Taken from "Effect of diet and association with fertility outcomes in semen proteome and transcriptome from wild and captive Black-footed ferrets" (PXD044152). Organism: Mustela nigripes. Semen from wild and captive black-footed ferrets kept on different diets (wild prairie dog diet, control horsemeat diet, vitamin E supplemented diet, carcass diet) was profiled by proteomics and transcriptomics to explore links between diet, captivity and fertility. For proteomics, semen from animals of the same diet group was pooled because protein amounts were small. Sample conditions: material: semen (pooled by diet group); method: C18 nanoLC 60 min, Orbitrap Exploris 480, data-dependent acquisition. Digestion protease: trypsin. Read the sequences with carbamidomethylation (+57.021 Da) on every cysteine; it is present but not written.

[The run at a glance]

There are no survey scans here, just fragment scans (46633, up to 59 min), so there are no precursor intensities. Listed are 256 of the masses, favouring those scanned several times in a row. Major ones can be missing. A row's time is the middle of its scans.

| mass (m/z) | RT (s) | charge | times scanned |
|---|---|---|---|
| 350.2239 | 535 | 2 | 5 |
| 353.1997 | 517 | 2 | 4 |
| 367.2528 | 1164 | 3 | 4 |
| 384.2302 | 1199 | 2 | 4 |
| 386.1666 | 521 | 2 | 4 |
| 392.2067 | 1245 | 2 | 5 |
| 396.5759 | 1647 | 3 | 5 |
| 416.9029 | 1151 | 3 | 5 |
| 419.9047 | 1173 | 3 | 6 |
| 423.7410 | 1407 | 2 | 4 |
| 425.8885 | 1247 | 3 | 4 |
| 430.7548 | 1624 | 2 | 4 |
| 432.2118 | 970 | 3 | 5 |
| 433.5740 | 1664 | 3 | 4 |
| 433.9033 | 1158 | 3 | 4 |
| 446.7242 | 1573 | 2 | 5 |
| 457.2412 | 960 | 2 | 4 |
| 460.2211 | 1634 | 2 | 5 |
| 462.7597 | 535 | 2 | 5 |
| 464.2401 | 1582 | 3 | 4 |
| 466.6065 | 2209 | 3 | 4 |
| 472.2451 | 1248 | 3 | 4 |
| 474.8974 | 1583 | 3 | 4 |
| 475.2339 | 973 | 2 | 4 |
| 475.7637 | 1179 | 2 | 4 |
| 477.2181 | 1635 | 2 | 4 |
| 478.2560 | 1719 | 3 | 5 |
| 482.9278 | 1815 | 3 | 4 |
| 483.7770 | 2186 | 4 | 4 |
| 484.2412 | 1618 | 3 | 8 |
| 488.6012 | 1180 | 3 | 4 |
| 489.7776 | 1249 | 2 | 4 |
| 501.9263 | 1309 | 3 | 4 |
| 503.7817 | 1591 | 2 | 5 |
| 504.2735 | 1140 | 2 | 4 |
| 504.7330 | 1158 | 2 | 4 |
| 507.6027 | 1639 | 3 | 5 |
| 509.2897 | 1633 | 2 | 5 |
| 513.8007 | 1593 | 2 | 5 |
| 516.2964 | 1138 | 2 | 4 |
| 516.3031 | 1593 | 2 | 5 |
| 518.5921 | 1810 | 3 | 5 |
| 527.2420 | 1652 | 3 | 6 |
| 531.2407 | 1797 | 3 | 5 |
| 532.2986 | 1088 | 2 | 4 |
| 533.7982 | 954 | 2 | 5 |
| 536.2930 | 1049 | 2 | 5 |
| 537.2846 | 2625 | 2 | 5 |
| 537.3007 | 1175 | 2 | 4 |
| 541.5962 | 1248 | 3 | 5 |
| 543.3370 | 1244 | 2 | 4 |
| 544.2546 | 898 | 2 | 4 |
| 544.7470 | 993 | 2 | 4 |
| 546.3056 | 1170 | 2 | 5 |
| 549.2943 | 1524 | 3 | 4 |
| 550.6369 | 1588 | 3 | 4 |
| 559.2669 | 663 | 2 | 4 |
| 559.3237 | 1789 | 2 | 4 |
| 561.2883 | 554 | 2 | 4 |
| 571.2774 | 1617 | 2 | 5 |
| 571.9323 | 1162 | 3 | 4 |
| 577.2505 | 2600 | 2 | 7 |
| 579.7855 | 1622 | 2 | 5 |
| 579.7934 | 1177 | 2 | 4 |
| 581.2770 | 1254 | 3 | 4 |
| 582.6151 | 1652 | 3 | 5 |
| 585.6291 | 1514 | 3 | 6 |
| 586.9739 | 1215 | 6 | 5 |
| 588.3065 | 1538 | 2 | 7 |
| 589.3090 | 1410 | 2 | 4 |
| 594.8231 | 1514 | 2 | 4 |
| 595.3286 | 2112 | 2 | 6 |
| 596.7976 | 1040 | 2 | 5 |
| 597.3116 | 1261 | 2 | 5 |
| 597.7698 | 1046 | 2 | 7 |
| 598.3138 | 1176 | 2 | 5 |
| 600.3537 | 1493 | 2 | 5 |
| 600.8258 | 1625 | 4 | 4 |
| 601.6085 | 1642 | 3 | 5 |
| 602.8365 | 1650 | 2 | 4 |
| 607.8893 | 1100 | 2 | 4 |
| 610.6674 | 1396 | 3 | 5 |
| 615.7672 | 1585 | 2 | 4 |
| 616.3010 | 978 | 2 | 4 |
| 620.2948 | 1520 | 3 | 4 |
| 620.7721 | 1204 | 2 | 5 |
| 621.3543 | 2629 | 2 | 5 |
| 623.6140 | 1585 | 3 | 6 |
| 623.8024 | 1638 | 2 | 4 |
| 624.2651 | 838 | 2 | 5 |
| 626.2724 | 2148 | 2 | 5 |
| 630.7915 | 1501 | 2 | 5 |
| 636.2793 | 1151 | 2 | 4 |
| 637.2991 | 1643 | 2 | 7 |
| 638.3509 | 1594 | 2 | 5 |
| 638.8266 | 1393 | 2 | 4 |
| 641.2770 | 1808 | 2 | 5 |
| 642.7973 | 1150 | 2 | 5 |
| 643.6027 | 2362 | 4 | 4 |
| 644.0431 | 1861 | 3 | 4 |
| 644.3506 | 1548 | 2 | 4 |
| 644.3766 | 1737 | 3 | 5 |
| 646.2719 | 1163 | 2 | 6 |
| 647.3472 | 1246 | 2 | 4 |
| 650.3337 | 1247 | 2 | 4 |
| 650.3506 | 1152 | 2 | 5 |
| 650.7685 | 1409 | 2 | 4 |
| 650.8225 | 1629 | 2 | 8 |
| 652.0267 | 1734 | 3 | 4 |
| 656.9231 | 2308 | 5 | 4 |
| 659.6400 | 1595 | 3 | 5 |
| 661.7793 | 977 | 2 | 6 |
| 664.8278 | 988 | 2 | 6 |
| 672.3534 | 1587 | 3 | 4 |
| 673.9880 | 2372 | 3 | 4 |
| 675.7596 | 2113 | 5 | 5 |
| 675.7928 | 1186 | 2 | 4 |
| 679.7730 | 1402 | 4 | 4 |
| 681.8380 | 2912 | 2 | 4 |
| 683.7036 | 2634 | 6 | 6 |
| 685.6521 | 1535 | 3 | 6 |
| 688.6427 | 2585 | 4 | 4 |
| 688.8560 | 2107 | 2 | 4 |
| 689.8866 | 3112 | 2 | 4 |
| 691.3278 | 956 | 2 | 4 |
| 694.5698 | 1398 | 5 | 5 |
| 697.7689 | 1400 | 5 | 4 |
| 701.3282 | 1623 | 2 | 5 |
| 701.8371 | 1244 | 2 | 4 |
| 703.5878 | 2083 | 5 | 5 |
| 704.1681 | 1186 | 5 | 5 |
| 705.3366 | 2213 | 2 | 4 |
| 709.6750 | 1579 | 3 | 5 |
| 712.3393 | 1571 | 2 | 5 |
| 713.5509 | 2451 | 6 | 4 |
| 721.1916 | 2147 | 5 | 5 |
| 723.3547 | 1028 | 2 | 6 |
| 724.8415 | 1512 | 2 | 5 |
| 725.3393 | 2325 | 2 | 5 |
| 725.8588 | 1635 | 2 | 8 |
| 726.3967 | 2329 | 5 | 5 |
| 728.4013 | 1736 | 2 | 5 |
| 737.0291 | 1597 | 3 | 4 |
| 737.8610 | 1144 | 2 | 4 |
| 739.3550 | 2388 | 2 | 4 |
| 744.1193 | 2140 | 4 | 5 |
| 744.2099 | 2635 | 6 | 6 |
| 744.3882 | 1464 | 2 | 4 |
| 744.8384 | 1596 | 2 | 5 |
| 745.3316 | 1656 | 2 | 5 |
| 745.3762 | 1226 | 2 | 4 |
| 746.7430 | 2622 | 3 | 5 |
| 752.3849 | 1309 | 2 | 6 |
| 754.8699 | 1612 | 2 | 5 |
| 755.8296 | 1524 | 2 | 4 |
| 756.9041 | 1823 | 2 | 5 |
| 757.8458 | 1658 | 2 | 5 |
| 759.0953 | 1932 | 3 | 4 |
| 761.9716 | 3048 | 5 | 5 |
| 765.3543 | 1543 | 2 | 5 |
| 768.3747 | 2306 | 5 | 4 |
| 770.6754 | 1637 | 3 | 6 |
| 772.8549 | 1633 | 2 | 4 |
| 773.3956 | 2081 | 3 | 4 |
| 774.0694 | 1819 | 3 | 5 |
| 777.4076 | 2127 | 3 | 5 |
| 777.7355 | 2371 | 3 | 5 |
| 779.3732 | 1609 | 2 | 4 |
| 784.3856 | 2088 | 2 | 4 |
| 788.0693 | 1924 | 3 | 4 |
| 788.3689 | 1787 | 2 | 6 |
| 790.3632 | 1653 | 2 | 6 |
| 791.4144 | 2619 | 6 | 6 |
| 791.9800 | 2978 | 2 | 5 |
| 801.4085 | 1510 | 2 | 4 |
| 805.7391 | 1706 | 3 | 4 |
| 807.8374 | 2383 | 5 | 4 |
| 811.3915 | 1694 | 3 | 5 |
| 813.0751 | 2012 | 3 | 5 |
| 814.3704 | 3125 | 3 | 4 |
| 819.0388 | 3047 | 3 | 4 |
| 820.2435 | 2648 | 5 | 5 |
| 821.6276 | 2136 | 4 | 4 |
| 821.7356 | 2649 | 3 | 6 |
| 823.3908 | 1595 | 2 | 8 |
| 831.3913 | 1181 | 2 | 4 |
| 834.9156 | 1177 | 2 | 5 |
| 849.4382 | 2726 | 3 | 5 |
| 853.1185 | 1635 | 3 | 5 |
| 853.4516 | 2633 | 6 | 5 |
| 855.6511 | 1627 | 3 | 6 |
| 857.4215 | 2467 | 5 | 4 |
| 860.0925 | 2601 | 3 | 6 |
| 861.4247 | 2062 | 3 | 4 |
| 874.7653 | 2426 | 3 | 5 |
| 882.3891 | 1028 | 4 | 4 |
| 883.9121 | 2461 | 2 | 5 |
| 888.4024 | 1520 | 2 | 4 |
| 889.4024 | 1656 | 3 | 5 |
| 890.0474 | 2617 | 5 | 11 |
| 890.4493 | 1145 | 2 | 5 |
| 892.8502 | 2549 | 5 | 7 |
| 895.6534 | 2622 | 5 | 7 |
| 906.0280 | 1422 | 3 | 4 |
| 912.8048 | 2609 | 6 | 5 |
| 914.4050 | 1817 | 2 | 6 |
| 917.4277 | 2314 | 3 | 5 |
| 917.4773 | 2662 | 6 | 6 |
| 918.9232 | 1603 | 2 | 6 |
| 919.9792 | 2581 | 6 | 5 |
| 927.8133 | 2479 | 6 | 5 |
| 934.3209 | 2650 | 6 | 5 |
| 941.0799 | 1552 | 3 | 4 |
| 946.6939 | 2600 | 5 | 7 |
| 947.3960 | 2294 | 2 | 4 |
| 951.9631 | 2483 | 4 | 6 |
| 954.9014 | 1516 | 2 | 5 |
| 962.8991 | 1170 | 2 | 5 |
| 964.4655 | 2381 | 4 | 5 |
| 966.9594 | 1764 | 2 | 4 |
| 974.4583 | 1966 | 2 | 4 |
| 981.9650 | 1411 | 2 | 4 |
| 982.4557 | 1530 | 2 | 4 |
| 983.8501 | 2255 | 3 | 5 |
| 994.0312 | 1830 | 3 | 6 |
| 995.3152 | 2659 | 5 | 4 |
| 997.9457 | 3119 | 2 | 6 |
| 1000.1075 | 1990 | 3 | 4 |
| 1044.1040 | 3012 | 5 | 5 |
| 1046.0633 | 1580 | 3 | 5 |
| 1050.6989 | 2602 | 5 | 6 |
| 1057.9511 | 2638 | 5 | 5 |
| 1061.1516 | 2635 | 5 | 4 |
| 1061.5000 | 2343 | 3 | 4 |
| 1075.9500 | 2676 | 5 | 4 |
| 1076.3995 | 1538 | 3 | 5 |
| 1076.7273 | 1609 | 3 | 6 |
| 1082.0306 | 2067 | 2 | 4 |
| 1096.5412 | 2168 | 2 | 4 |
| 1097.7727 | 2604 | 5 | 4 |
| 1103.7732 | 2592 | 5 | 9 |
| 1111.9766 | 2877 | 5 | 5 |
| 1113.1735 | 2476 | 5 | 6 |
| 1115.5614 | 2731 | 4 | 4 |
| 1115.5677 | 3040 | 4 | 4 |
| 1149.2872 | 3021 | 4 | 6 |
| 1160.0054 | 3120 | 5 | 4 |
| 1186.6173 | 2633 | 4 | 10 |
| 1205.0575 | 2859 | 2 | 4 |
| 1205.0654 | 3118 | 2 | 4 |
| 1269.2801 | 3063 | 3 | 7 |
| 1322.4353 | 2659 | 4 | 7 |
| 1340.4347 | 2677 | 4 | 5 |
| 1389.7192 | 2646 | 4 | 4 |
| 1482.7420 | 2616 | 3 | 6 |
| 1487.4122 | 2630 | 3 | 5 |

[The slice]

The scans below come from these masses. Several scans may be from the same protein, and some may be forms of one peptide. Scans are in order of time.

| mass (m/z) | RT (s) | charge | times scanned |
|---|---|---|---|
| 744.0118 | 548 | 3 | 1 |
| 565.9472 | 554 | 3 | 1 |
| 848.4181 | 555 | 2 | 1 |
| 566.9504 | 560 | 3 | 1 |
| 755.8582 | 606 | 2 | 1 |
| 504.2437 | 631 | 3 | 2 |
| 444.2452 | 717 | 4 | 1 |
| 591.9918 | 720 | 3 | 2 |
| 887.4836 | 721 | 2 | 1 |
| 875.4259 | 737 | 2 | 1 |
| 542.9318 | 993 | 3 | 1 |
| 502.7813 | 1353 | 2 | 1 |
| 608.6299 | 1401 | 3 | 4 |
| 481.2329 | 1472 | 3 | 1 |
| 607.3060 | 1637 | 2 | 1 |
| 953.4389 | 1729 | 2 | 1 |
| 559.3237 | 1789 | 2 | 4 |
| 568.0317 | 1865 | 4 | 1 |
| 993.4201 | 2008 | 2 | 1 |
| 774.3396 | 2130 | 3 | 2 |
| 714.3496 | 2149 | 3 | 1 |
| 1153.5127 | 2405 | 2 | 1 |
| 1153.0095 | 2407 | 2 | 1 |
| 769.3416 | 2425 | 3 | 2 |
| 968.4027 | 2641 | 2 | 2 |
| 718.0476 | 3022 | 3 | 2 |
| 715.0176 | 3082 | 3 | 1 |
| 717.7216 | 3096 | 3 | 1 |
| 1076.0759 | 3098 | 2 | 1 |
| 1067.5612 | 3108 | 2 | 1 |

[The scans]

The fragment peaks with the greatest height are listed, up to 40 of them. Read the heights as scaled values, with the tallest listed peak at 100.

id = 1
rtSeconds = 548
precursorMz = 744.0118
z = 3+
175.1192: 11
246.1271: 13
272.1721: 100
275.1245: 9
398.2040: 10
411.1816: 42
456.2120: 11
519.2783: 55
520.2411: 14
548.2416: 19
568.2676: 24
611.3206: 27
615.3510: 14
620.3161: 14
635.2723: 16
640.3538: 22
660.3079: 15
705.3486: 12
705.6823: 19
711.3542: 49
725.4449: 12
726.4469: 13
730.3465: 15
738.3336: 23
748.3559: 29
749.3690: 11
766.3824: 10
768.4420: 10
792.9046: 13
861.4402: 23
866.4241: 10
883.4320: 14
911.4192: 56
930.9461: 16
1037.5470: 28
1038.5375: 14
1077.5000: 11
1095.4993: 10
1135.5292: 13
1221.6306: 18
Sequence: CLHHSLYPSPGDKGKNS(ph)PR (99%)
What each peak is: 175.1192: y1; 272.1721: y2; 738.3336: y6; 866.4241: y7; 1135.5292: y10; 568.2676: y10++; 660.3079: y12++; 411.1816: b3; 548.2416: b4; 635.2723: b5; 748.3559: b6; 911.4192: b7; 456.2120: b7++; 1095.4993: b9; 640.3538: y6-H3PO4; 768.4420: y7-H3PO4; 1037.5470: y10-H3PO4; 519.2783: y10-H3PO4++; 1221.6306: y12-H3PO4; 611.3206: y12-H3PO4++; 792.9046: y15-H3PO4++; 861.4402: y16-H3PO4++; 730.3465: b6-H2O; 1077.5000: b9-H2O; 930.9461: b17-H3PO4++; 246.1271: a2; 711.3542: prec-H3PO4+++; 275.1245: int. HH; 398.2040: int. PGDK

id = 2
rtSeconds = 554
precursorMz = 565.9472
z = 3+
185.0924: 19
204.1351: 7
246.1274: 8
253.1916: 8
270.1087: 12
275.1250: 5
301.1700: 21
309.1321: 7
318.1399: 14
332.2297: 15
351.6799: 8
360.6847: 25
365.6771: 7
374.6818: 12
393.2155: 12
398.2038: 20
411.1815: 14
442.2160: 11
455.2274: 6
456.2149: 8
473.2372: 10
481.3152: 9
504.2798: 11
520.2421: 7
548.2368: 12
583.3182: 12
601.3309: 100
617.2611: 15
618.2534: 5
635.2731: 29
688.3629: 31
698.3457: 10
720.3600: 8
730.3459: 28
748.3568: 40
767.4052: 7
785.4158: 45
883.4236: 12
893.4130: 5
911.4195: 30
Against scan 1, this peptide measures about 534.19 Da lighter. The peaks in common include scan 1's b3, b4, b5, b6, b7 and b7++. Moved by the same mass, divided by the ion's charge: that scan's y6 to 204.1351 (y2 here), y7 to 332.2297 (y3 here), y10 to 601.3309 (y6 here), y10++ to 301.1700 (y6++ here), y12++ to 393.2155 (y8++ here).
Sequence: CLHHSLYPSPGDKGK (99%)
What each peak is: 204.1351: y2; 332.2297: y3; 504.2798: y5; 601.3309: y6; 301.1700: y6++; 688.3629: y7; 785.4158: y8; 393.2155: y8++; 411.1815: b3; 548.2368: b4; 635.2731: b5; 318.1399: b5++; 748.3568: b6; 374.6818: b6++; 911.4195: b7; 456.2149: b7++; 583.3182: y6-H2O; 767.4052: y8-H2O; 617.2611: b5-H2O; 309.1321: b5-H2O++; 730.3459: b6-H2O; 365.6771: b6-H2O++; 893.4130: b7-H2O; 246.1274: a2; 520.2421: a4; 720.3600: a6; 883.4236: a7; 185.0924: int. PS; 270.1087: int. PGD; 275.1250: int. HH; 398.2038: int. PGDK; 455.2274: int. PGDKG

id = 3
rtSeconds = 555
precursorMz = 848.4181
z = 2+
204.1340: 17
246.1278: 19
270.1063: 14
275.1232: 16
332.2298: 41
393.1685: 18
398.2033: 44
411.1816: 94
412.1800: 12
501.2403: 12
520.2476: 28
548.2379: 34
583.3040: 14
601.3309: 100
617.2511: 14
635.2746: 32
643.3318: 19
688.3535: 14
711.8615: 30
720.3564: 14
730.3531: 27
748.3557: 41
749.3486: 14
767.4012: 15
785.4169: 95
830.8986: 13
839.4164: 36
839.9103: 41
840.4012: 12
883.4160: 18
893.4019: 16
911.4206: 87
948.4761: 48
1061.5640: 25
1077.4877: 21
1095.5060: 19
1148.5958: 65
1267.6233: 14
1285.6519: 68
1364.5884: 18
Same neutral mass as scan 2, in a different charge state and at about the same time. Shared peaks include that scan's b4, b5, b6, b7, y2, y3, y6 and y8.
Sequence: CLHHSLYPSPGDKGK (99%)
What each peak is: 204.1340: y2; 332.2298: y3; 601.3309: y6; 785.4169: y8; 948.4761: y9; 1061.5640: y10; 1148.5958: y11; 1285.6519: y12; 643.3318: y12++; 711.8615: y13++; 411.1816: b3; 548.2379: b4; 635.2746: b5; 748.3557: b6; 911.4206: b7; 1095.5060: b9; 767.4012: y8-H2O; 393.1685: b3-H2O; 730.3531: b6-H2O; 893.4019: b7-H2O; 1077.4877: b9-H2O; 246.1278: a2; 520.2476: a4; 839.4164: prec-H2O++; 839.9103: prec-NH3++; 270.1063: int. PGD; 275.1232: int. HH; 398.2033: int. PGDK

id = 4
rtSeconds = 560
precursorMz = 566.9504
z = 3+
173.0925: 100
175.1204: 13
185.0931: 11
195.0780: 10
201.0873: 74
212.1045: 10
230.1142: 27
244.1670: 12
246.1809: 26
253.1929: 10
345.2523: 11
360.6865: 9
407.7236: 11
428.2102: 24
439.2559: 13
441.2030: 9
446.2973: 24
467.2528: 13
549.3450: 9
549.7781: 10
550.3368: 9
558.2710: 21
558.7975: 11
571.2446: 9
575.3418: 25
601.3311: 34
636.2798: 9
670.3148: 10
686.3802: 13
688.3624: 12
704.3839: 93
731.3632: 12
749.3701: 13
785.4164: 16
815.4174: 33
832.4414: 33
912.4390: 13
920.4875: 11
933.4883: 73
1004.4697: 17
Sequence: CLHHSLYPSPGDKGK as its M+3 isotope (60%); alternatively none of these (40%)
What each peak is: 601.3311: y6; 688.3624: y7; 785.4164: y8

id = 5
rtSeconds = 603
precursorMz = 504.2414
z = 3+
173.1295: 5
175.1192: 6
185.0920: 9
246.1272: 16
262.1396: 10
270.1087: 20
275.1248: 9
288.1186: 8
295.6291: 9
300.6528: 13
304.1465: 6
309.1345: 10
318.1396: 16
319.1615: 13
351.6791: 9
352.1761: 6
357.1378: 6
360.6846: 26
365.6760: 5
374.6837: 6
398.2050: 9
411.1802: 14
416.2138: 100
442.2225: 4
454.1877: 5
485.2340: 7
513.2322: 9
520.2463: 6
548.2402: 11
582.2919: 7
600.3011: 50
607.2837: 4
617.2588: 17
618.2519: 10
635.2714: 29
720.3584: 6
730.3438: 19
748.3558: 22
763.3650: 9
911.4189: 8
Relative to scan 2, this peptide measures about 185.12 Da lighter. Recurring here: scan 2's b3, b4, b5, b5++, b6, b6++ and b7. Shifted by that mass, divided by the ion's charge: scan 2's y5 to 319.1615 (y3 here), y6 to 416.2138 (y4 here), y8 to 600.3011 (y6 here), y8++ to 300.6528 (y6++ here).
Sequence: CLHHSLYPSPGDK (99%)
What each peak is: 262.1396: y2; 319.1615: y3; 416.2138: y4; 600.3011: y6; 300.6528: y6++; 763.3650: y7; 411.1802: b3; 548.2402: b4; 635.2714: b5; 318.1396: b5++; 748.3558: b6; 374.6837: b6++; 911.4189: b7; 398.2050: y4-H2O; 485.2340: y5-H2O; 582.2919: y6-H2O; 617.2588: b5-H2O; 309.1345: b5-H2O++; 730.3438: b6-H2O; 365.6760: b6-H2O++; 246.1272: a2; 520.2463: a4; 720.3584: a6; 185.0920: int. PS; 270.1087: int. PGD; 275.1248: int. HH; 357.1378: int. SPGD

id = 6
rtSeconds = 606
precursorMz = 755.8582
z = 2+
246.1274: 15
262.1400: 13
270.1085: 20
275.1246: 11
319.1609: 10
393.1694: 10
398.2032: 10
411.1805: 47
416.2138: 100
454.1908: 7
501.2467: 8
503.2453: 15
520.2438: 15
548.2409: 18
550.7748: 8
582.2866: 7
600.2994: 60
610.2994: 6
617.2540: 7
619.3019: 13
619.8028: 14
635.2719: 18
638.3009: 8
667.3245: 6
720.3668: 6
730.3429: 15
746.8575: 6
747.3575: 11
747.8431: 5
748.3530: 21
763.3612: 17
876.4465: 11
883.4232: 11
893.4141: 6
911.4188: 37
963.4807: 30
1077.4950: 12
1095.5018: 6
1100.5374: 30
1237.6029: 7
Same neutral mass as scan 5, in a different charge state and at about the same time. Shared peaks include scan 5's b5, b6, b7, y2, y3, y4, y6 and y7.
Sequence: CLHHSLYPSPGDK (99%)
What each peak is: 262.1400: y2; 319.1609: y3; 416.2138: y4; 503.2453: y5; 600.2994: y6; 763.3612: y7; 876.4465: y8; 963.4807: y9; 1100.5374: y10; 550.7748: y10++; 1237.6029: y11; 619.3019: y11++; 411.1805: b3; 548.2409: b4; 635.2719: b5; 748.3530: b6; 911.4188: b7; 1095.5018: b9; 398.2032: y4-H2O; 582.2866: y6-H2O; 610.2994: y11-H2O++; 667.3245: y12-NH3++; 393.1694: b3-H2O; 730.3429: b6-H2O; 893.4141: b7-H2O; 1077.4950: b9-H2O; 246.1274: a2; 520.2438: a4; 883.4232: a7; 746.8575: prec-H2O++; 270.1085: int. PGD; 275.1246: int. HH; 454.1908: int. PSPGD; 501.2467: int. HSLY; 619.8028: y11++ M+1

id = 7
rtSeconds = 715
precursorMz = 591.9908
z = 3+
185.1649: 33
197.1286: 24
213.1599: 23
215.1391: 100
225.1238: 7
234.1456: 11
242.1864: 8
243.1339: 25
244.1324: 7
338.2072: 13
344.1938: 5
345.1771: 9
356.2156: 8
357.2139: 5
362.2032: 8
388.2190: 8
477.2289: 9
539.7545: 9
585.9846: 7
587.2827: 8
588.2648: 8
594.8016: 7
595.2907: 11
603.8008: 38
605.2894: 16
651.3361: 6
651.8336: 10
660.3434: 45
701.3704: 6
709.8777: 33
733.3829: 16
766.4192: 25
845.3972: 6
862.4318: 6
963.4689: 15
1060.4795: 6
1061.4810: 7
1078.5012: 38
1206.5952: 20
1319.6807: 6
Sequence: EIIVIKDTEKQDQSK (99%)
What each peak is: 234.1456: y2; 362.2032: y3; 477.2289: y4; 605.2894: y5; 733.3829: y6; 862.4318: y7; 963.4689: y8; 1078.5012: y9; 539.7545: y9++; 1206.5952: y10; 603.8008: y10++; 1319.6807: y11; 660.3434: y11++; 709.8777: y12++; 766.4192: y13++; 243.1339: b2; 356.2156: b3; 344.1938: y3-H2O; 345.1771: y3-NH3; 587.2827: y5-H2O; 588.2648: y5-NH3; 845.3972: y7-NH3; 1061.4810: y9-NH3; 594.8016: y10-H2O++; 595.2907: y10-NH3++; 651.3361: y11-H2O++; 651.8336: y11-NH3++; 701.3704: y12-NH3++; 225.1238: b2-H2O; 338.2072: b3-H2O; 215.1391: a2; 585.9846: prec-H2O+++; 185.1649: int. IV-CO; 213.1599: int. IV; 242.1864: int. IK; 357.2139: int. IKD

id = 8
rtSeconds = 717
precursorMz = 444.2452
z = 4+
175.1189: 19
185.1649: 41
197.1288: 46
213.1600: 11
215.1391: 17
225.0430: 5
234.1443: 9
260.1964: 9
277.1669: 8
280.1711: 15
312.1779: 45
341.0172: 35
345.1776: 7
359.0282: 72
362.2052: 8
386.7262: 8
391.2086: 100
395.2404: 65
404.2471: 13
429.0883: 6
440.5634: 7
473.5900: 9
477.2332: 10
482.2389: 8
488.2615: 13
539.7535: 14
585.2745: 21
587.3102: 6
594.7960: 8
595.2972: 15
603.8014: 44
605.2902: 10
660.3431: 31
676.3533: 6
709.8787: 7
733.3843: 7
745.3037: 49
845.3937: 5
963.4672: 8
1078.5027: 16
Same neutral mass as scan 7, in a different charge state and at about the same time. The peaks in common include that scan's y5, y6, y8, y9, y9++, y10++, y11++ and y12++.
Sequence: EIIVIKDTEKQDQSK (99%)
What each peak is: 234.1443: y2; 362.2052: y3; 477.2332: y4; 605.2902: y5; 733.3843: y6; 963.4672: y8; 482.2389: y8++; 1078.5027: y9; 539.7535: y9++; 603.8014: y10++; 660.3431: y11++; 440.5634: y11+++; 709.8787: y12++; 473.5900: y12+++; 345.1776: y3-NH3; 845.3937: y7-NH3; 594.7960: y10-H2O++; 595.2972: y10-NH3++; 215.1391: a2

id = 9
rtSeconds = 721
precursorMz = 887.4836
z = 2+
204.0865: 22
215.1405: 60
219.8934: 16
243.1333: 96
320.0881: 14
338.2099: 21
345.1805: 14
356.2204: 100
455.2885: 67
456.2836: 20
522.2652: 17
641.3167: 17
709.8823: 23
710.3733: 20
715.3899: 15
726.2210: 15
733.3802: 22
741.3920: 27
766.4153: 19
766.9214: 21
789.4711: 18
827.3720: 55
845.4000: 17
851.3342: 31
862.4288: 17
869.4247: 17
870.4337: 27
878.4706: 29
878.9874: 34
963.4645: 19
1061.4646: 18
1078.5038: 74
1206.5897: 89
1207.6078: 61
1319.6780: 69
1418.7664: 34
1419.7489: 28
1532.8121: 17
The same neutral mass as scan 8, in a different charge state and at about the same time. Recurring here: scan 8's y6, y8, y9 and y12++.
Sequence: EIIVIKDTEKQDQSK (99%)
What each peak is: 733.3802: y6; 862.4288: y7; 963.4645: y8; 1078.5038: y9; 1206.5897: y10; 1319.6780: y11; 1418.7664: y12; 709.8823: y12++; 766.4153: y13++; 243.1333: b2; 356.2204: b3; 455.2885: b4; 345.1805: y3-NH3; 845.4000: y7-NH3; 1061.4646: y9-NH3; 338.2099: b3-H2O; 215.1405: a2; 878.4706: prec-H2O++; 878.9874: prec-NH3++; 456.2836: int. VIKD; 766.9214: y13++ M+1

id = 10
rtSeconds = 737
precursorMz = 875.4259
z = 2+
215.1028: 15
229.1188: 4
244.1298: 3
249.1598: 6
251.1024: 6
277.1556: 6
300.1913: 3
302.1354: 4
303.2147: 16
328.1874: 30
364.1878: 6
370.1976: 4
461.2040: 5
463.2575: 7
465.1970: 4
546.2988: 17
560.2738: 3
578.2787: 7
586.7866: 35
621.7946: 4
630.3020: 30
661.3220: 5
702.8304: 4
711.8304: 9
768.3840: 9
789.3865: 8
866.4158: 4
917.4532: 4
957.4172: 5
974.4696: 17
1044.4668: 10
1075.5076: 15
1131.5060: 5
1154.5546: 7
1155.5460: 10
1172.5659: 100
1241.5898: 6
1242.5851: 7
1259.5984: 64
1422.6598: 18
Sequence: VDLYSPTGQQDQDRK (99%)
What each peak is: 303.2147: y2; 546.2988: y4; 661.3220: y5; 789.3865: y6; 917.4532: y7; 974.4696: y8; 1075.5076: y9; 1172.5659: y10; 586.7866: y10++; 1259.5984: y11; 630.3020: y11++; 1422.6598: y12; 711.8304: y12++; 768.3840: y13++; 215.1028: b2; 328.1874: b3; 578.2787: b5; 1154.5546: y10-H2O; 1155.5460: y10-NH3; 1241.5898: y11-H2O; 1242.5851: y11-NH3; 621.7946: y11-NH3++; 702.8304: y12-H2O++; 560.2738: b5-H2O; 300.1913: a3; 866.4158: prec-H2O++; 229.1188: int. DL; 249.1598: int. LY-CO; 251.1024: int. YS; 277.1556: int. LY; 364.1878: int. LYS

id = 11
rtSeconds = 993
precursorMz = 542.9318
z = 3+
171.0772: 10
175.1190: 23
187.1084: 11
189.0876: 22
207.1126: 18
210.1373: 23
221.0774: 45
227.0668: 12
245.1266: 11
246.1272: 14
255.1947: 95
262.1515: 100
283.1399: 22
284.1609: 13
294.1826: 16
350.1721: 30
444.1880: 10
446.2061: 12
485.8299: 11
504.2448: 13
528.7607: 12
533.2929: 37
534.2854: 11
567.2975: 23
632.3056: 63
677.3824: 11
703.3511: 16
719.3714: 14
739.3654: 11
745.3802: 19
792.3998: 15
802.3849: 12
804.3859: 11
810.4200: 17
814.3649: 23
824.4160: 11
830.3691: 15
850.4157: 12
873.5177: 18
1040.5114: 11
Sequence: QDQSKTEGSVCLFK (90%)
What each peak is: 294.1826: y2; 567.2975: y4; 810.4200: y7; 1040.5114: y9; 792.3998: y7-H2O; 227.0668: b2-NH3

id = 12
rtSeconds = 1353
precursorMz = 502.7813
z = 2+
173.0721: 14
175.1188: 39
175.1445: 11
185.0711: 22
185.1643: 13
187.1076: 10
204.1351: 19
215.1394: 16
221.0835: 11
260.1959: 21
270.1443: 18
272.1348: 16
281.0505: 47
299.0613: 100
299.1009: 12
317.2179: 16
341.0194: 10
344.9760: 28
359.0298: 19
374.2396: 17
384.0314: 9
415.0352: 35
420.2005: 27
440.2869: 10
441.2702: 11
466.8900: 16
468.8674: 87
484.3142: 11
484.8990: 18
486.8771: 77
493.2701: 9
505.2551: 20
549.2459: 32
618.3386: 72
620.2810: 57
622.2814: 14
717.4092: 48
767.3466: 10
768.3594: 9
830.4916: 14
Sequence: SSLVIQMAR (99%)
What each peak is: 175.1188: y1; 505.2551: y4; 618.3386: y5; 717.4092: y6; 830.4916: y7; 270.1443: b3-H2O

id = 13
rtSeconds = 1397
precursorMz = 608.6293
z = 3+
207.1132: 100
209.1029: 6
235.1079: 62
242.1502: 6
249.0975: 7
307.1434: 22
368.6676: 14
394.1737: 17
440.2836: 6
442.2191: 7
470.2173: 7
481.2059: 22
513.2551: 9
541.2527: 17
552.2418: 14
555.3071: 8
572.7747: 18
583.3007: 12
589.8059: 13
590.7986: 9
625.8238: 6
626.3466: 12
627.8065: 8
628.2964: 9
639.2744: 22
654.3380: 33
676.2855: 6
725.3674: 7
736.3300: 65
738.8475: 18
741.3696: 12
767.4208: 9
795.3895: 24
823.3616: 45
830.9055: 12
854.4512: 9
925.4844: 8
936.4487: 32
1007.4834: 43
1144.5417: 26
Sequence: YALGFQHALSPSASSCK (99%)
What each peak is: 307.1434: y2; 394.1737: y3; 481.2059: y4; 552.2418: y5; 639.2744: y6; 736.3300: y7; 368.6676: y7++; 823.3616: y8; 936.4487: y9; 1007.4834: y10; 1144.5417: y11; 572.7747: y11++; 738.8475: y14++; 795.3895: y15++; 830.9055: y16++; 235.1079: b2; 207.1132: a2; 209.1029: int. HA; 242.1502: int. ALG; 470.2173: int. GFQH

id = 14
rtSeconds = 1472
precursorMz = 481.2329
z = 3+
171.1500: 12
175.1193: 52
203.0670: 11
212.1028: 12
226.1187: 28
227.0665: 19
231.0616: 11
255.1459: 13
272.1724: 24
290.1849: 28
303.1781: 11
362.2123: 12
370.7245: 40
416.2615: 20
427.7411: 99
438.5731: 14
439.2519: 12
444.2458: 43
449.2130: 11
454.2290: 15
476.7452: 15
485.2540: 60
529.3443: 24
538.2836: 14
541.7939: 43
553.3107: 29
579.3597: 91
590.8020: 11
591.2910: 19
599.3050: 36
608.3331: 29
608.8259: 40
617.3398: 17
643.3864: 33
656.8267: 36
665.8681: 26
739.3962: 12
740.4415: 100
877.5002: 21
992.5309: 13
Sequence: (ac)-SDDIDWLHSRR (99%)
What each peak is: 175.1193: y1; 427.7411: y6++; 485.2540: y7++; 541.7939: y8++; 599.3050: y9++; 656.8267: y10++; 538.2836: y4-NH3; 476.7452: y7-NH3++; 590.8020: y9-NH3++; 227.0665: b2-H2O

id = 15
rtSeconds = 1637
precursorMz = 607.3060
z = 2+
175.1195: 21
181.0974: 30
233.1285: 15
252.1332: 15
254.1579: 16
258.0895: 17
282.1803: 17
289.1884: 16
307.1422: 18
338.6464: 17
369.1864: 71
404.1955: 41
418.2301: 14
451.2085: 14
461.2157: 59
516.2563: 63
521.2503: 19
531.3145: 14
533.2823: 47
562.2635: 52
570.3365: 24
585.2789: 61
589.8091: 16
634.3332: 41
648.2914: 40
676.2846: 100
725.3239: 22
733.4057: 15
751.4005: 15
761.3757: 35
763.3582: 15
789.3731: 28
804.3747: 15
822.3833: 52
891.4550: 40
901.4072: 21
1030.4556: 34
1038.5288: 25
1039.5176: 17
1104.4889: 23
Sequence: LS(ph)SLVIQM(ox)AR (50%); alternatively LSS(ph)LVIQM(ox)AR (25%); alternatively none of these (25%)
The doubt is over which residue is modified.
What each peak is (first sequence): 175.1195: y1; 521.2503: y4; 634.3332: y5; 733.4057: y6; 570.3365: y5-CH4SO; 562.2635: b5-H2O; 804.3747: b7-NH3

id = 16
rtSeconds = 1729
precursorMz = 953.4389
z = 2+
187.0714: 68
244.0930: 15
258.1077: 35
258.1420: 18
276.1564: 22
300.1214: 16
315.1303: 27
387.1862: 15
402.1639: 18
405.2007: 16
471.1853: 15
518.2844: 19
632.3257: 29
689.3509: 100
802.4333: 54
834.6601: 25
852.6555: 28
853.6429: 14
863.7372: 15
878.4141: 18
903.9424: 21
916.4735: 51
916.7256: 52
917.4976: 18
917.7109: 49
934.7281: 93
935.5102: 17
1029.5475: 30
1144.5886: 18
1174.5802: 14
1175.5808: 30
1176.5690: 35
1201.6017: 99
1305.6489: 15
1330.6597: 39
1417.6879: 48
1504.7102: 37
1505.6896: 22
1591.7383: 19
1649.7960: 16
Sequence: DAAGSSSEGDLNLGNLEEK (99%)
What each peak is: 276.1564: y2; 405.2007: y3; 518.2844: y4; 632.3257: y5; 689.3509: y6; 802.4333: y7; 916.4735: y8; 1029.5475: y9; 1144.5886: y10; 1201.6017: y11; 1330.6597: y12; 1417.6879: y13; 1504.7102: y14; 1591.7383: y15; 187.0714: b2; 258.1077: b3; 315.1303: b4; 402.1639: b5; 258.1420: y2-H2O; 387.1862: y3-H2O; 471.1853: b6-H2O

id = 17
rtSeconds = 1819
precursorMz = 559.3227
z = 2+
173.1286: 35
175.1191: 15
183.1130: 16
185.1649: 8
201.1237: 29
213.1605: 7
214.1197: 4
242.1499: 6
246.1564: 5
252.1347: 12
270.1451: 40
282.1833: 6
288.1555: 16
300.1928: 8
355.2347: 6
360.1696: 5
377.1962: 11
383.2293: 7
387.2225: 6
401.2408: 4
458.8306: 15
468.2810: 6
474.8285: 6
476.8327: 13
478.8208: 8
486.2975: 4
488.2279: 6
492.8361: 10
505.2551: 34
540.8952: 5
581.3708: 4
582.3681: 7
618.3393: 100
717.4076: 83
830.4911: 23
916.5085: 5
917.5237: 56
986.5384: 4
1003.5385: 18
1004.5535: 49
Against scan 12, this peptide measures about 113.08 Da heavier. The peaks in common include scan 12's y1, y4, y5, y6 and y7.
Sequence: LSSLVIQMAR (99%)
What each peak is: 175.1191: y1; 246.1564: y2; 377.1962: y3; 505.2551: y4; 618.3393: y5; 717.4076: y6; 830.4911: y7; 917.5237: y8; 1004.5535: y9; 201.1237: b2; 288.1555: b3; 401.2408: b4; 360.1696: y3-NH3; 488.2279: y4-NH3; 986.5384: y9-H2O; 183.1130: b2-H2O; 270.1451: b3-H2O; 383.2293: b4-H2O; 173.1286: a2; 185.1649: int. LV-CO; 213.1605: int. LV; 242.1499: int. IQ; 282.1833: int. SLV-H2O; 300.1928: int. SLV; 387.2225: int. SSLV

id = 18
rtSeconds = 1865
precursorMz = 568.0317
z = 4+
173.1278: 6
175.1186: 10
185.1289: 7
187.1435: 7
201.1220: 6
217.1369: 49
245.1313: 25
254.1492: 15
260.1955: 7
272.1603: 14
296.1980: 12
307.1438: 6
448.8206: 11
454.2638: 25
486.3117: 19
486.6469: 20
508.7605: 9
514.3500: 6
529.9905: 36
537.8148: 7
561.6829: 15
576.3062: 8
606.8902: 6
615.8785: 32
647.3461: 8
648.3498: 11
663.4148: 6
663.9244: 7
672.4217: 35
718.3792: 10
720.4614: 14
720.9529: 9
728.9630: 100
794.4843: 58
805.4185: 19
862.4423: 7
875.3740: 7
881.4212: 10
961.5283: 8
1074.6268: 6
Sequence: KVICFVDVSTLNVEDKDCK (25%); alternatively none of these (75%)
What each peak is: 307.1438: y2; 648.3498: b5; 862.4423: b7; 961.5283: b8

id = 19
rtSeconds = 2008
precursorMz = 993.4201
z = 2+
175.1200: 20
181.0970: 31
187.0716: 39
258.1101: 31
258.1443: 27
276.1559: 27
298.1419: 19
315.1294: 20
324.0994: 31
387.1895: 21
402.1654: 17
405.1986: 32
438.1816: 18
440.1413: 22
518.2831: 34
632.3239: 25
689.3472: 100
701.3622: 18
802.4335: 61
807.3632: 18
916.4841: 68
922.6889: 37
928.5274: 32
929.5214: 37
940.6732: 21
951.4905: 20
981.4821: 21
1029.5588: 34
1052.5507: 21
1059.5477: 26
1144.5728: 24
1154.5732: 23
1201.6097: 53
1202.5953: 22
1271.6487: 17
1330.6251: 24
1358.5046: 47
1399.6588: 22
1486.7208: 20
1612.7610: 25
Relative to scan 16, the neutral mass is about 79.96 Da heavier. Recurring here: that scan's y4, y5, y6, y7, y8, y9, y10 and y11.
Sequence: DAAGSSS(ph)EGDLNLGNLEEK (75%); alternatively DAAGSS(ph)SEGDLNLGNLEEK (25%)
The doubt is over which residue is modified.
What each peak is (first sequence): 276.1559: y2; 405.1986: y3; 518.2831: y4; 632.3239: y5; 689.3472: y6; 802.4335: y7; 916.4841: y8; 1029.5588: y9; 1144.5728: y10; 1201.6097: y11; 187.0716: b2; 258.1101: b3; 315.1294: b4; 402.1654: b5; 258.1443: y2-H2O; 387.1895: y3-H2O; 1399.6588: y13-H3PO4; 1486.7208: y14-H3PO4

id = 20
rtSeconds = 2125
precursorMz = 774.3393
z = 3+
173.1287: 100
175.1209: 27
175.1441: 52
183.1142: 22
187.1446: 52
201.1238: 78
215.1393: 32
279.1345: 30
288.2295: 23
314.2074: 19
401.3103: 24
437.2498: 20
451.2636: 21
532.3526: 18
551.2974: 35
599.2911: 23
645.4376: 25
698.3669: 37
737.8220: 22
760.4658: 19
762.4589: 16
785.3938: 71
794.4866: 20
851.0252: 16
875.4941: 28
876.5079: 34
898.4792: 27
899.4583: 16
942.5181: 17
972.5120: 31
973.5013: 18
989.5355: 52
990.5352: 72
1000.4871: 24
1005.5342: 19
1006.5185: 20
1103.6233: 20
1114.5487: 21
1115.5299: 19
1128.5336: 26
Sequence: TVISPDGECSM(ox)DDLSFYVNR (90%)
What each peak is: 175.1209: y1; 551.2974: y4; 698.3669: y5; 785.3938: y6; 898.4792: y7; 1128.5336: y9; 201.1238: b2; 314.2074: b3; 183.1142: b2-H2O; 173.1287: a2

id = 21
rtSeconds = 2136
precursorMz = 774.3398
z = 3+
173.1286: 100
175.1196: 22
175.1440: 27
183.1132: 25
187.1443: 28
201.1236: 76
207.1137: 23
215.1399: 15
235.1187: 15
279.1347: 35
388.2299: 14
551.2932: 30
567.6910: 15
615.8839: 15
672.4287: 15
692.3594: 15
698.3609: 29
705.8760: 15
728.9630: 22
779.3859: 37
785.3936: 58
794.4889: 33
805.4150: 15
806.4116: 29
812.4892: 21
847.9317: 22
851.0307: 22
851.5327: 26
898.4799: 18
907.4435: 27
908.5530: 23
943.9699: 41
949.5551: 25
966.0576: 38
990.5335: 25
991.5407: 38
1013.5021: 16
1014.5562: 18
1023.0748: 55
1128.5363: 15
The same precursor as scan 20 and at about the same time. Shared peaks include scan 20's b2, y1, y4, y5, y6, y7 and y9.
Sequence: TVISPDGECSM(ox)DDLSFYVNR (90%)
What each peak is: 175.1196: y1; 388.2299: y3; 551.2932: y4; 698.3609: y5; 785.3936: y6; 898.4799: y7; 1013.5021: y8; 1128.5363: y9; 201.1236: b2; 183.1132: b2-H2O; 173.1286: a2

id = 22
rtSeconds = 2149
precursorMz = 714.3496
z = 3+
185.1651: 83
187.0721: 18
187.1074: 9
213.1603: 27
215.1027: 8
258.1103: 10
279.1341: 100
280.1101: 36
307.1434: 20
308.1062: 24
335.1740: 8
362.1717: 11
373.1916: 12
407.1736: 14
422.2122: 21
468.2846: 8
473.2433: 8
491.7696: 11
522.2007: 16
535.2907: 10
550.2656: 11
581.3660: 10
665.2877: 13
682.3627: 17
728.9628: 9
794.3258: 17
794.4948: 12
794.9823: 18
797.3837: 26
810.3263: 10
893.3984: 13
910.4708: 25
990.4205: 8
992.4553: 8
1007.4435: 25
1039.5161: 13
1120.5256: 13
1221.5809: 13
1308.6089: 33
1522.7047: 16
Sequence: VICFVDVSTLNVEDKDCK (99%)
What each peak is: 307.1434: y2; 550.2656: y4; 665.2877: y5; 794.3258: y6; 893.3984: y7; 1007.4435: y8; 1120.5256: y9; 1221.5809: y10; 1308.6089: y11; 1522.7047: y13; 213.1603: b2; 373.1916: b3; 990.4205: y8-NH3; 185.1651: a2; 362.1717: int. FVD; 407.1736: int. CFV; 522.2007: int. CFVD
Probable co-eluting peptide: GEEQCQENQELDFISGMK (3+), giving 187.0721: b2; 335.1740: y3; 535.2907: y5; 682.3627: y6; 797.3837: y7; 910.4708: y8; 1039.5161: y9

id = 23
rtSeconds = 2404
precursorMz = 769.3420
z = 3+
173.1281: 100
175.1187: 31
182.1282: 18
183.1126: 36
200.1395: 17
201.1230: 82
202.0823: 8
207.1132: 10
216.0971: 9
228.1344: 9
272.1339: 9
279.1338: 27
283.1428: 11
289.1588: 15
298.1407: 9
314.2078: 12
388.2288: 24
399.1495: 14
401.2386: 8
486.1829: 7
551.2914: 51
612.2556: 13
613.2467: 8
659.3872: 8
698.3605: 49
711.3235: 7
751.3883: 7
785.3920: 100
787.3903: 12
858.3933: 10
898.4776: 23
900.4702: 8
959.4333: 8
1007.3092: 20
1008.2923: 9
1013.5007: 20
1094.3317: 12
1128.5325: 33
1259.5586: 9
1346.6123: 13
Sequence: TVISPDGECSMDDLSFYVNR as its M+1 isotope (99%)
What each peak is: 175.1187: y1; 289.1588: y2; 388.2288: y3; 551.2914: y4; 698.3605: y5; 785.3920: y6; 898.4776: y7; 1013.5007: y8; 1128.5325: y9; 1259.5586: y10; 1346.6123: y11; 201.1230: b2; 314.2078: b3; 401.2386: b4; 272.1339: y2-NH3; 183.1126: b2-H2O; 173.1281: a2; 399.1495: int. PDGE

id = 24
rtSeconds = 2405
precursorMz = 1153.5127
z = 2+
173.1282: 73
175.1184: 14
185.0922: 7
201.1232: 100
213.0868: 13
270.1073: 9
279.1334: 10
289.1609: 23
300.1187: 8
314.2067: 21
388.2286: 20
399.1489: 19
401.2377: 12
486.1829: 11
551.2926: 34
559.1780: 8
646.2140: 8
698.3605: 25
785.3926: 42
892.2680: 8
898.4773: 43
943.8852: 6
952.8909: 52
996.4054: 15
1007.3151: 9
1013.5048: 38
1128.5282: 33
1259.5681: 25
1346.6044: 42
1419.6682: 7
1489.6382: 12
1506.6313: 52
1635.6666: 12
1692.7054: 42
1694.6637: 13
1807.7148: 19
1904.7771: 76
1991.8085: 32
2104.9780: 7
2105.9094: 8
Sequence: TVISPDGECSMDDLSFYVNR as its M+1 isotope (99%)
What each peak is: 175.1184: y1; 289.1609: y2; 388.2286: y3; 551.2926: y4; 698.3605: y5; 785.3926: y6; 898.4773: y7; 1013.5048: y8; 1128.5282: y9; 1259.5681: y10; 1346.6044: y11; 1506.6313: y12; 1635.6666: y13; 1692.7054: y14; 1807.7148: y15; 1904.7771: y16; 952.8909: y16++; 1991.8085: y17; 996.4054: y17++; 201.1232: b2; 314.2067: b3; 401.2377: b4; 943.8852: y16-H2O++; 173.1282: a2; 185.0922: int. SP; 213.0868: int. PD; 270.1073: int. PDG; 300.1187: int. SPD; 399.1489: int. PDGE; 559.1780: int. PDGEC; 646.2140: int. PDGECS

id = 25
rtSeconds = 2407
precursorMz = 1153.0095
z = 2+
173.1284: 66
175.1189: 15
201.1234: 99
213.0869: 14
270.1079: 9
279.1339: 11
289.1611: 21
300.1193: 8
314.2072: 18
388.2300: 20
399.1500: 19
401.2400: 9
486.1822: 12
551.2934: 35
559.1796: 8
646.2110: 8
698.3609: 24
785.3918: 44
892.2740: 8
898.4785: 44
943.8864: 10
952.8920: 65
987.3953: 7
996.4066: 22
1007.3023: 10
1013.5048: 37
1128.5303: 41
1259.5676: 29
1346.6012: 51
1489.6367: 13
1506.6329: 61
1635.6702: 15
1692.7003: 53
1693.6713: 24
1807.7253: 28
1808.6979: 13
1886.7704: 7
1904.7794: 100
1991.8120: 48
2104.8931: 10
Compared with scan 20, this peptide measures about 15.99 Da lighter. The peaks in common include scan 20's b2, b3, y1, y4, y5, y6, y7 and y9.
Sequence: TVISPDGECSMDDLSFYVNR (99%)
What each peak is: 175.1189: y1; 289.1611: y2; 388.2300: y3; 551.2934: y4; 698.3609: y5; 785.3918: y6; 898.4785: y7; 1013.5048: y8; 1128.5303: y9; 1259.5676: y10; 1346.6012: y11; 1506.6329: y12; 1635.6702: y13; 1692.7003: y14; 1807.7253: y15; 1904.7794: y16; 952.8920: y16++; 1991.8120: y17; 996.4066: y17++; 2104.8931: y18; 201.1234: b2; 314.2072: b3; 401.2400: b4; 1886.7704: y16-H2O; 943.8864: y16-H2O++; 987.3953: y17-H2O++; 173.1284: a2; 213.0869: int. PD; 270.1079: int. PDG; 300.1193: int. SPD; 399.1500: int. PDGE; 559.1796: int. PDGEC; 646.2110: int. PDGECS

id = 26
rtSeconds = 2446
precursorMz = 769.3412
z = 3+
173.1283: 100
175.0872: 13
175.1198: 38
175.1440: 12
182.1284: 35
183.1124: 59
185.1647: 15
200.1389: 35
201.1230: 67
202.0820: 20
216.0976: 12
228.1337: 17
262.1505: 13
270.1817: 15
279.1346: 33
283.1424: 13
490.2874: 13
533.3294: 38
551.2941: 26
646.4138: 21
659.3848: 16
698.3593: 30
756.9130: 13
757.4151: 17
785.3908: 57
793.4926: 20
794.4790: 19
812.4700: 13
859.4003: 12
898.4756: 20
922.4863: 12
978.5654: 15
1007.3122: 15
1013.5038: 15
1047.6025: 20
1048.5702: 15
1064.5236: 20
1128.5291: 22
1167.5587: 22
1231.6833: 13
Sequence: TVISPDGECSMDDLSFYVNR as its M+1 isotope (90%)
What each peak is: 175.1198: y1; 551.2941: y4; 698.3593: y5; 785.3908: y6; 898.4756: y7; 1013.5038: y8; 1128.5291: y9; 201.1230: b2; 183.1124: b2-H2O; 173.1283: a2

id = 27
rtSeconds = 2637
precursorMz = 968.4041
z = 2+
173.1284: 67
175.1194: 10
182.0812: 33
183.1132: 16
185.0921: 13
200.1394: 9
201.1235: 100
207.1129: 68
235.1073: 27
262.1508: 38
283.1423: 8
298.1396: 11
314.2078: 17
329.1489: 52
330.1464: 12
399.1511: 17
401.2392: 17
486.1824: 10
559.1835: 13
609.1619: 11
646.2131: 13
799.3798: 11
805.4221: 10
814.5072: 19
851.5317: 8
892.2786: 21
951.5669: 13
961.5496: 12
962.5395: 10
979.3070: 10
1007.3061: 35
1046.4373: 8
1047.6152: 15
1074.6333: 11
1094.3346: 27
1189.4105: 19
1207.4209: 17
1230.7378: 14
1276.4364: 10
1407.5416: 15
Relative to scan 25, this peptide measures about 369.21 Da lighter. Recurring here: scan 25's b2, b3 and b4. Shifted by that mass: scan 25's y4 to 182.0812 (y1 here), y5 to 329.1489 (y2 here).
Sequence: TVISPDGECSMDDLSFY (99%)
What each peak is: 182.0812: y1; 329.1489: y2; 201.1235: b2; 314.2078: b3; 401.2392: b4; 799.3798: b8; 1046.4373: b10; 1407.5416: b13; 183.1132: b2-H2O; 173.1284: a2; 399.1511: int. PDGE; 559.1835: int. PDGEC; 646.2131: int. PDGECS

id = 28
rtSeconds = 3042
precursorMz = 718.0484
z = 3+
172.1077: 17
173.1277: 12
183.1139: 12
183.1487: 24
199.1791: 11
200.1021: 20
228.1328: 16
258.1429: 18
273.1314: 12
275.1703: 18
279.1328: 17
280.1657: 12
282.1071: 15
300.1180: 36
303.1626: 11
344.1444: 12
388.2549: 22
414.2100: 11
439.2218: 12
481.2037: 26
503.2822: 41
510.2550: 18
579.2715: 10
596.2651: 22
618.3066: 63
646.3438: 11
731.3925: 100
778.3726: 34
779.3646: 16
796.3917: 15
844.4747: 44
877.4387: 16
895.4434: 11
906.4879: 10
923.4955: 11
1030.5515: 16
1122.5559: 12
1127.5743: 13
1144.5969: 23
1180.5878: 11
Sequence: QAPSDPISVLNWLLN(deam)DLQK (99%)
What each peak is: 275.1703: y2; 388.2549: y3; 503.2822: y4; 618.3066: y5; 731.3925: y6; 844.4747: y7; 1030.5515: y8; 1144.5969: y9; 200.1021: b2; 596.2651: b6; 895.4434: b9; 258.1429: y2-NH3; 1127.5743: y9-NH3; 481.2037: b5-H2O; 778.3726: b8-H2O; 877.4387: b9-H2O; 172.1077: a2; 228.1328: int. LN; 282.1071: int. PSD-H2O; 300.1180: int. PSD; 344.1444: int. LN(deam)D; 414.2100: int. LNW; 510.2550: int. PSDPI

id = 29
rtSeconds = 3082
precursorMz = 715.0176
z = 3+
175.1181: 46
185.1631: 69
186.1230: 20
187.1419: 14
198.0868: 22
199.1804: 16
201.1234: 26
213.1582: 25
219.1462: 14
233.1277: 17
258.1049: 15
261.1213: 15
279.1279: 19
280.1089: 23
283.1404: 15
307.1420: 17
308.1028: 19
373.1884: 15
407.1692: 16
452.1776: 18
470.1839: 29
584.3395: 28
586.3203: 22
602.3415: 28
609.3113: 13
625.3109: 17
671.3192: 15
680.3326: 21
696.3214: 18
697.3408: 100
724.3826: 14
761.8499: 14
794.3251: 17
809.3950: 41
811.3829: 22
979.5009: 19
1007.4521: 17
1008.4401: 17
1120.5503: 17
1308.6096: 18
Sequence: VICFVDVSTLNVEDKDCK as its M+2 isotope (99%)
What each peak is: 307.1420: y2; 794.3251: y6; 1007.4521: y8; 1120.5503: y9; 1308.6096: y11; 761.8499: y13++; 811.3829: y14++; 213.1582: b2; 373.1884: b3; 185.1631: a2

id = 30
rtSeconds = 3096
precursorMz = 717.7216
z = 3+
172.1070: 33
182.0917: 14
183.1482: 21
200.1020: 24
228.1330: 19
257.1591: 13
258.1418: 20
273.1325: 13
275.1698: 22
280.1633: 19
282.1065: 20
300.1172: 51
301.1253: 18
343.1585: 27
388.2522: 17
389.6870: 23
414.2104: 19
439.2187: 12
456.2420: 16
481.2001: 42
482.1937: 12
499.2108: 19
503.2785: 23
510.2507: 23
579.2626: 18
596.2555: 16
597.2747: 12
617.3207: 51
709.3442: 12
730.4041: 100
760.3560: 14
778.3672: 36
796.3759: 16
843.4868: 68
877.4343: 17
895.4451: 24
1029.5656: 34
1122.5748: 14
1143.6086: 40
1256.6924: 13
Against scan 28, this peptide measures about 0.98 Da lighter. Recurring here: that scan's b2, b9, y2, y3 and y4. Moved by the same mass: scan 28's y5 to 617.3207, y6 to 730.4041, y7 to 843.4868, y8 to 1029.5656, y9 to 1143.6086.
Sequence: QAPSDPISVLNWLLNDLQK (99%)
What each peak is: 275.1698: y2; 388.2522: y3; 503.2785: y4; 617.3207: y5; 730.4041: y6; 843.4868: y7; 1029.5656: y8; 1143.6086: y9; 1256.6924: y10; 200.1020: b2; 499.2108: b5; 709.3442: b7; 796.3759: b8; 895.4451: b9; 1122.5748: b11; 257.1591: y2-H2O; 258.1418: y2-NH3; 182.0917: b2-H2O; 481.2001: b5-H2O; 778.3672: b8-H2O; 877.4343: b9-H2O; 172.1070: a2; 228.1330: int. LN; 273.1325: int. NW-CO; 282.1065: int. PSD-H2O; 300.1172: int. PSD; 301.1253: int. NW; 343.1585: int. LND; 414.2104: int. LNW; 456.2420: int. LLND; 510.2507: int. PSDPI

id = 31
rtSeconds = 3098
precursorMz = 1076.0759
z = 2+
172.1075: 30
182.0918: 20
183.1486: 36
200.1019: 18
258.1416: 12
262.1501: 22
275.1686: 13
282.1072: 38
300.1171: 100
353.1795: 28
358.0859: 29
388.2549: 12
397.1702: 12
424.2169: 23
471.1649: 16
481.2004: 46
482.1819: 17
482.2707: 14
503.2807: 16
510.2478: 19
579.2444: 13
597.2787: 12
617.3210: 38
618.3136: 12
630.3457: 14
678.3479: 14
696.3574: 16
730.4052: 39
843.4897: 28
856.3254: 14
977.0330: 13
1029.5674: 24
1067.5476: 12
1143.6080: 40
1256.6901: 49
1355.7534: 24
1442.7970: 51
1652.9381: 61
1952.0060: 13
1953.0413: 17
The same neutral mass as scan 30, at another charge and at about the same time. The peaks in common include scan 30's y3, y4, y5, y6, y7, y8, y9 and y10.
Sequence: QAPSDPISVLNWLLNDLQK (99%)
What each peak is: 275.1686: y2; 388.2549: y3; 503.2807: y4; 617.3210: y5; 730.4052: y6; 843.4897: y7; 1029.5674: y8; 1143.6080: y9; 1256.6901: y10; 1355.7534: y11; 1442.7970: y12; 1652.9381: y14; 200.1019: b2; 258.1416: y2-NH3; 182.0918: b2-H2O; 481.2004: b5-H2O; 482.1819: b5-NH3; 579.2444: b6-NH3; 172.1075: a2; 1067.5476: prec-NH3++; 282.1072: int. PSD-H2O; 300.1171: int. PSD; 397.1702: int. PSDP

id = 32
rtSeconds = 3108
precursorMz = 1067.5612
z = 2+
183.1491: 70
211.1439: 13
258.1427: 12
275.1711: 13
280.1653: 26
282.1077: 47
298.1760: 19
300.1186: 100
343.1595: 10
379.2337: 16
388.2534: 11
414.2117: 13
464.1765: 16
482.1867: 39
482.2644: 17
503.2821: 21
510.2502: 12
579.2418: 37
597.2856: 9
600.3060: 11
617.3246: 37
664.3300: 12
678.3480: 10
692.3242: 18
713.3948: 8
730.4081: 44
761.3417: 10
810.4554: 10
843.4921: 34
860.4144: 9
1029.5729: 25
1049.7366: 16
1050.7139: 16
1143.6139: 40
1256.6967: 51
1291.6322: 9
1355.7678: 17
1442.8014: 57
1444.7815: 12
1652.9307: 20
Relative to scan 31, this peptide measures about 17.03 Da lighter. Recurring here: that scan's y6, y7, y8, y9, y10, y11, y12 and y14.
Sequence: (pyro)-QAPSDPISVLNWLLNDLQK (99%)
What each peak is: 275.1711: y2; 388.2534: y3; 503.2821: y4; 617.3246: y5; 730.4081: y6; 843.4921: y7; 1029.5729: y8; 1143.6139: y9; 1256.6967: y10; 1355.7678: y11; 1442.8014: y12; 1652.9307: y14; 482.1867: b5; 579.2418: b6; 692.3242: b7; 1291.6322: b12; 258.1427: y2-NH3; 464.1765: b5-H2O; 761.3417: b8-H2O; 860.4144: b9-H2O; 664.3300: a7; 183.1491: int. PI-CO; 211.1439: int. PI; 280.1653: int. PIS-H2O; 282.1077: int. PSD-H2O; 298.1760: int. PIS; 300.1186: int. PSD; 343.1595: int. LND; 414.2117: int. LNW; 597.2856: int. PSDPIS

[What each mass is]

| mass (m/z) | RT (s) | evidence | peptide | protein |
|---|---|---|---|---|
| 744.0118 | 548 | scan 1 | CLHHSLYPSPGDKGKNS(ph)PR | AKAP4 |
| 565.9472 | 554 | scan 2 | CLHHSLYPSPGDKGK | AKAP4 |
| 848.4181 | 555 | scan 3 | CLHHSLYPSPGDKGK | AKAP4 |
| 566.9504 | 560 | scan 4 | CLHHSLYPSPGDKGK as its M+3 isotope (uncertain) | AKAP4, if the peptide is right |
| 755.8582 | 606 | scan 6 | CLHHSLYPSPGDK | AKAP4 |
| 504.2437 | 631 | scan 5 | CLHHSLYPSPGDK | AKAP4 |
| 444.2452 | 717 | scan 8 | EIIVIKDTEKQDQSK | AKAP4 |
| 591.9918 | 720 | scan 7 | EIIVIKDTEKQDQSK | AKAP4 |
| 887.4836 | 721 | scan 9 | EIIVIKDTEKQDQSK | AKAP4 |
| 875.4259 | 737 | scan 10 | VDLYSPTGQQDQDRK | AKAP4 |
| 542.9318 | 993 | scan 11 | QDQSKTEGSVCLFK | AKAP4 |
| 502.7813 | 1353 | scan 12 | SSLVIQMAR | AKAP4 |
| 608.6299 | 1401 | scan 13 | YALGFQHALSPSASSCK | AKAP4 |
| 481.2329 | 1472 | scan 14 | (ac)-SDDIDWLHSRR | AKAP4 |
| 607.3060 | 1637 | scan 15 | LS(ph)SLVIQM(ox)AR (only a guess) | AKAP4, if the peptide is right |
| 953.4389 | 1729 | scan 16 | DAAGSSSEGDLNLGNLEEK | AKAP4 |
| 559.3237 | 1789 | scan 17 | LSSLVIQMAR | AKAP4 |
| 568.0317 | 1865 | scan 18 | KVICFVDVSTLNVEDKDCK (only a guess) | AKAP4, if the peptide is right |
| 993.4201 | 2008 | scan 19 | DAAGSSS(ph)EGDLNLGNLEEK (site uncertain) | AKAP4 |
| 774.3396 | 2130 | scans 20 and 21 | TVISPDGECSM(ox)DDLSFYVNR | AKAP4 |
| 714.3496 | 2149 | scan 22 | VICFVDVSTLNVEDKDCK | AKAP4 |
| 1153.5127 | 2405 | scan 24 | TVISPDGECSMDDLSFYVNR as its M+1 isotope | AKAP4 |
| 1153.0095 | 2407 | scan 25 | TVISPDGECSMDDLSFYVNR | AKAP4 |
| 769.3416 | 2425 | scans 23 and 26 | TVISPDGECSMDDLSFYVNR as its M+1 isotope | AKAP4 |
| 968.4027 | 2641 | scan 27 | TVISPDGECSMDDLSFY | AKAP4 |
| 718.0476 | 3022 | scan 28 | QAPSDPISVLNWLLN(deam)DLQK | AKAP4 |
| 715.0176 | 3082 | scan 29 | VICFVDVSTLNVEDKDCK as its M+2 isotope | AKAP4 |
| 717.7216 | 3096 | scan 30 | QAPSDPISVLNWLLNDLQK | AKAP4 |
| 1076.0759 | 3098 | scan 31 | QAPSDPISVLNWLLNDLQK | AKAP4 |
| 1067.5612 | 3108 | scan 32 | (pyro)-QAPSDPISVLNWLLNDLQK | AKAP4 |

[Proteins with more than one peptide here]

- Scans 1, 2, 3, 5, 6, 7, 8, 9, 10, 11, 12, 13, 14, 16, 17, 19, 20, 21, 22, 23, 24, 25, 26, 27, 28, 29, 30, 31 and 32: 15 peptides of A-kinase anchor protein 4 (AKAP4, A0A8U0MUB6, Mustela putorius). These scans cover residues 2-12, 17-128, 195-224 and 237-255 of its 847 residues. Scans 4, 15 and 18 may belong here too.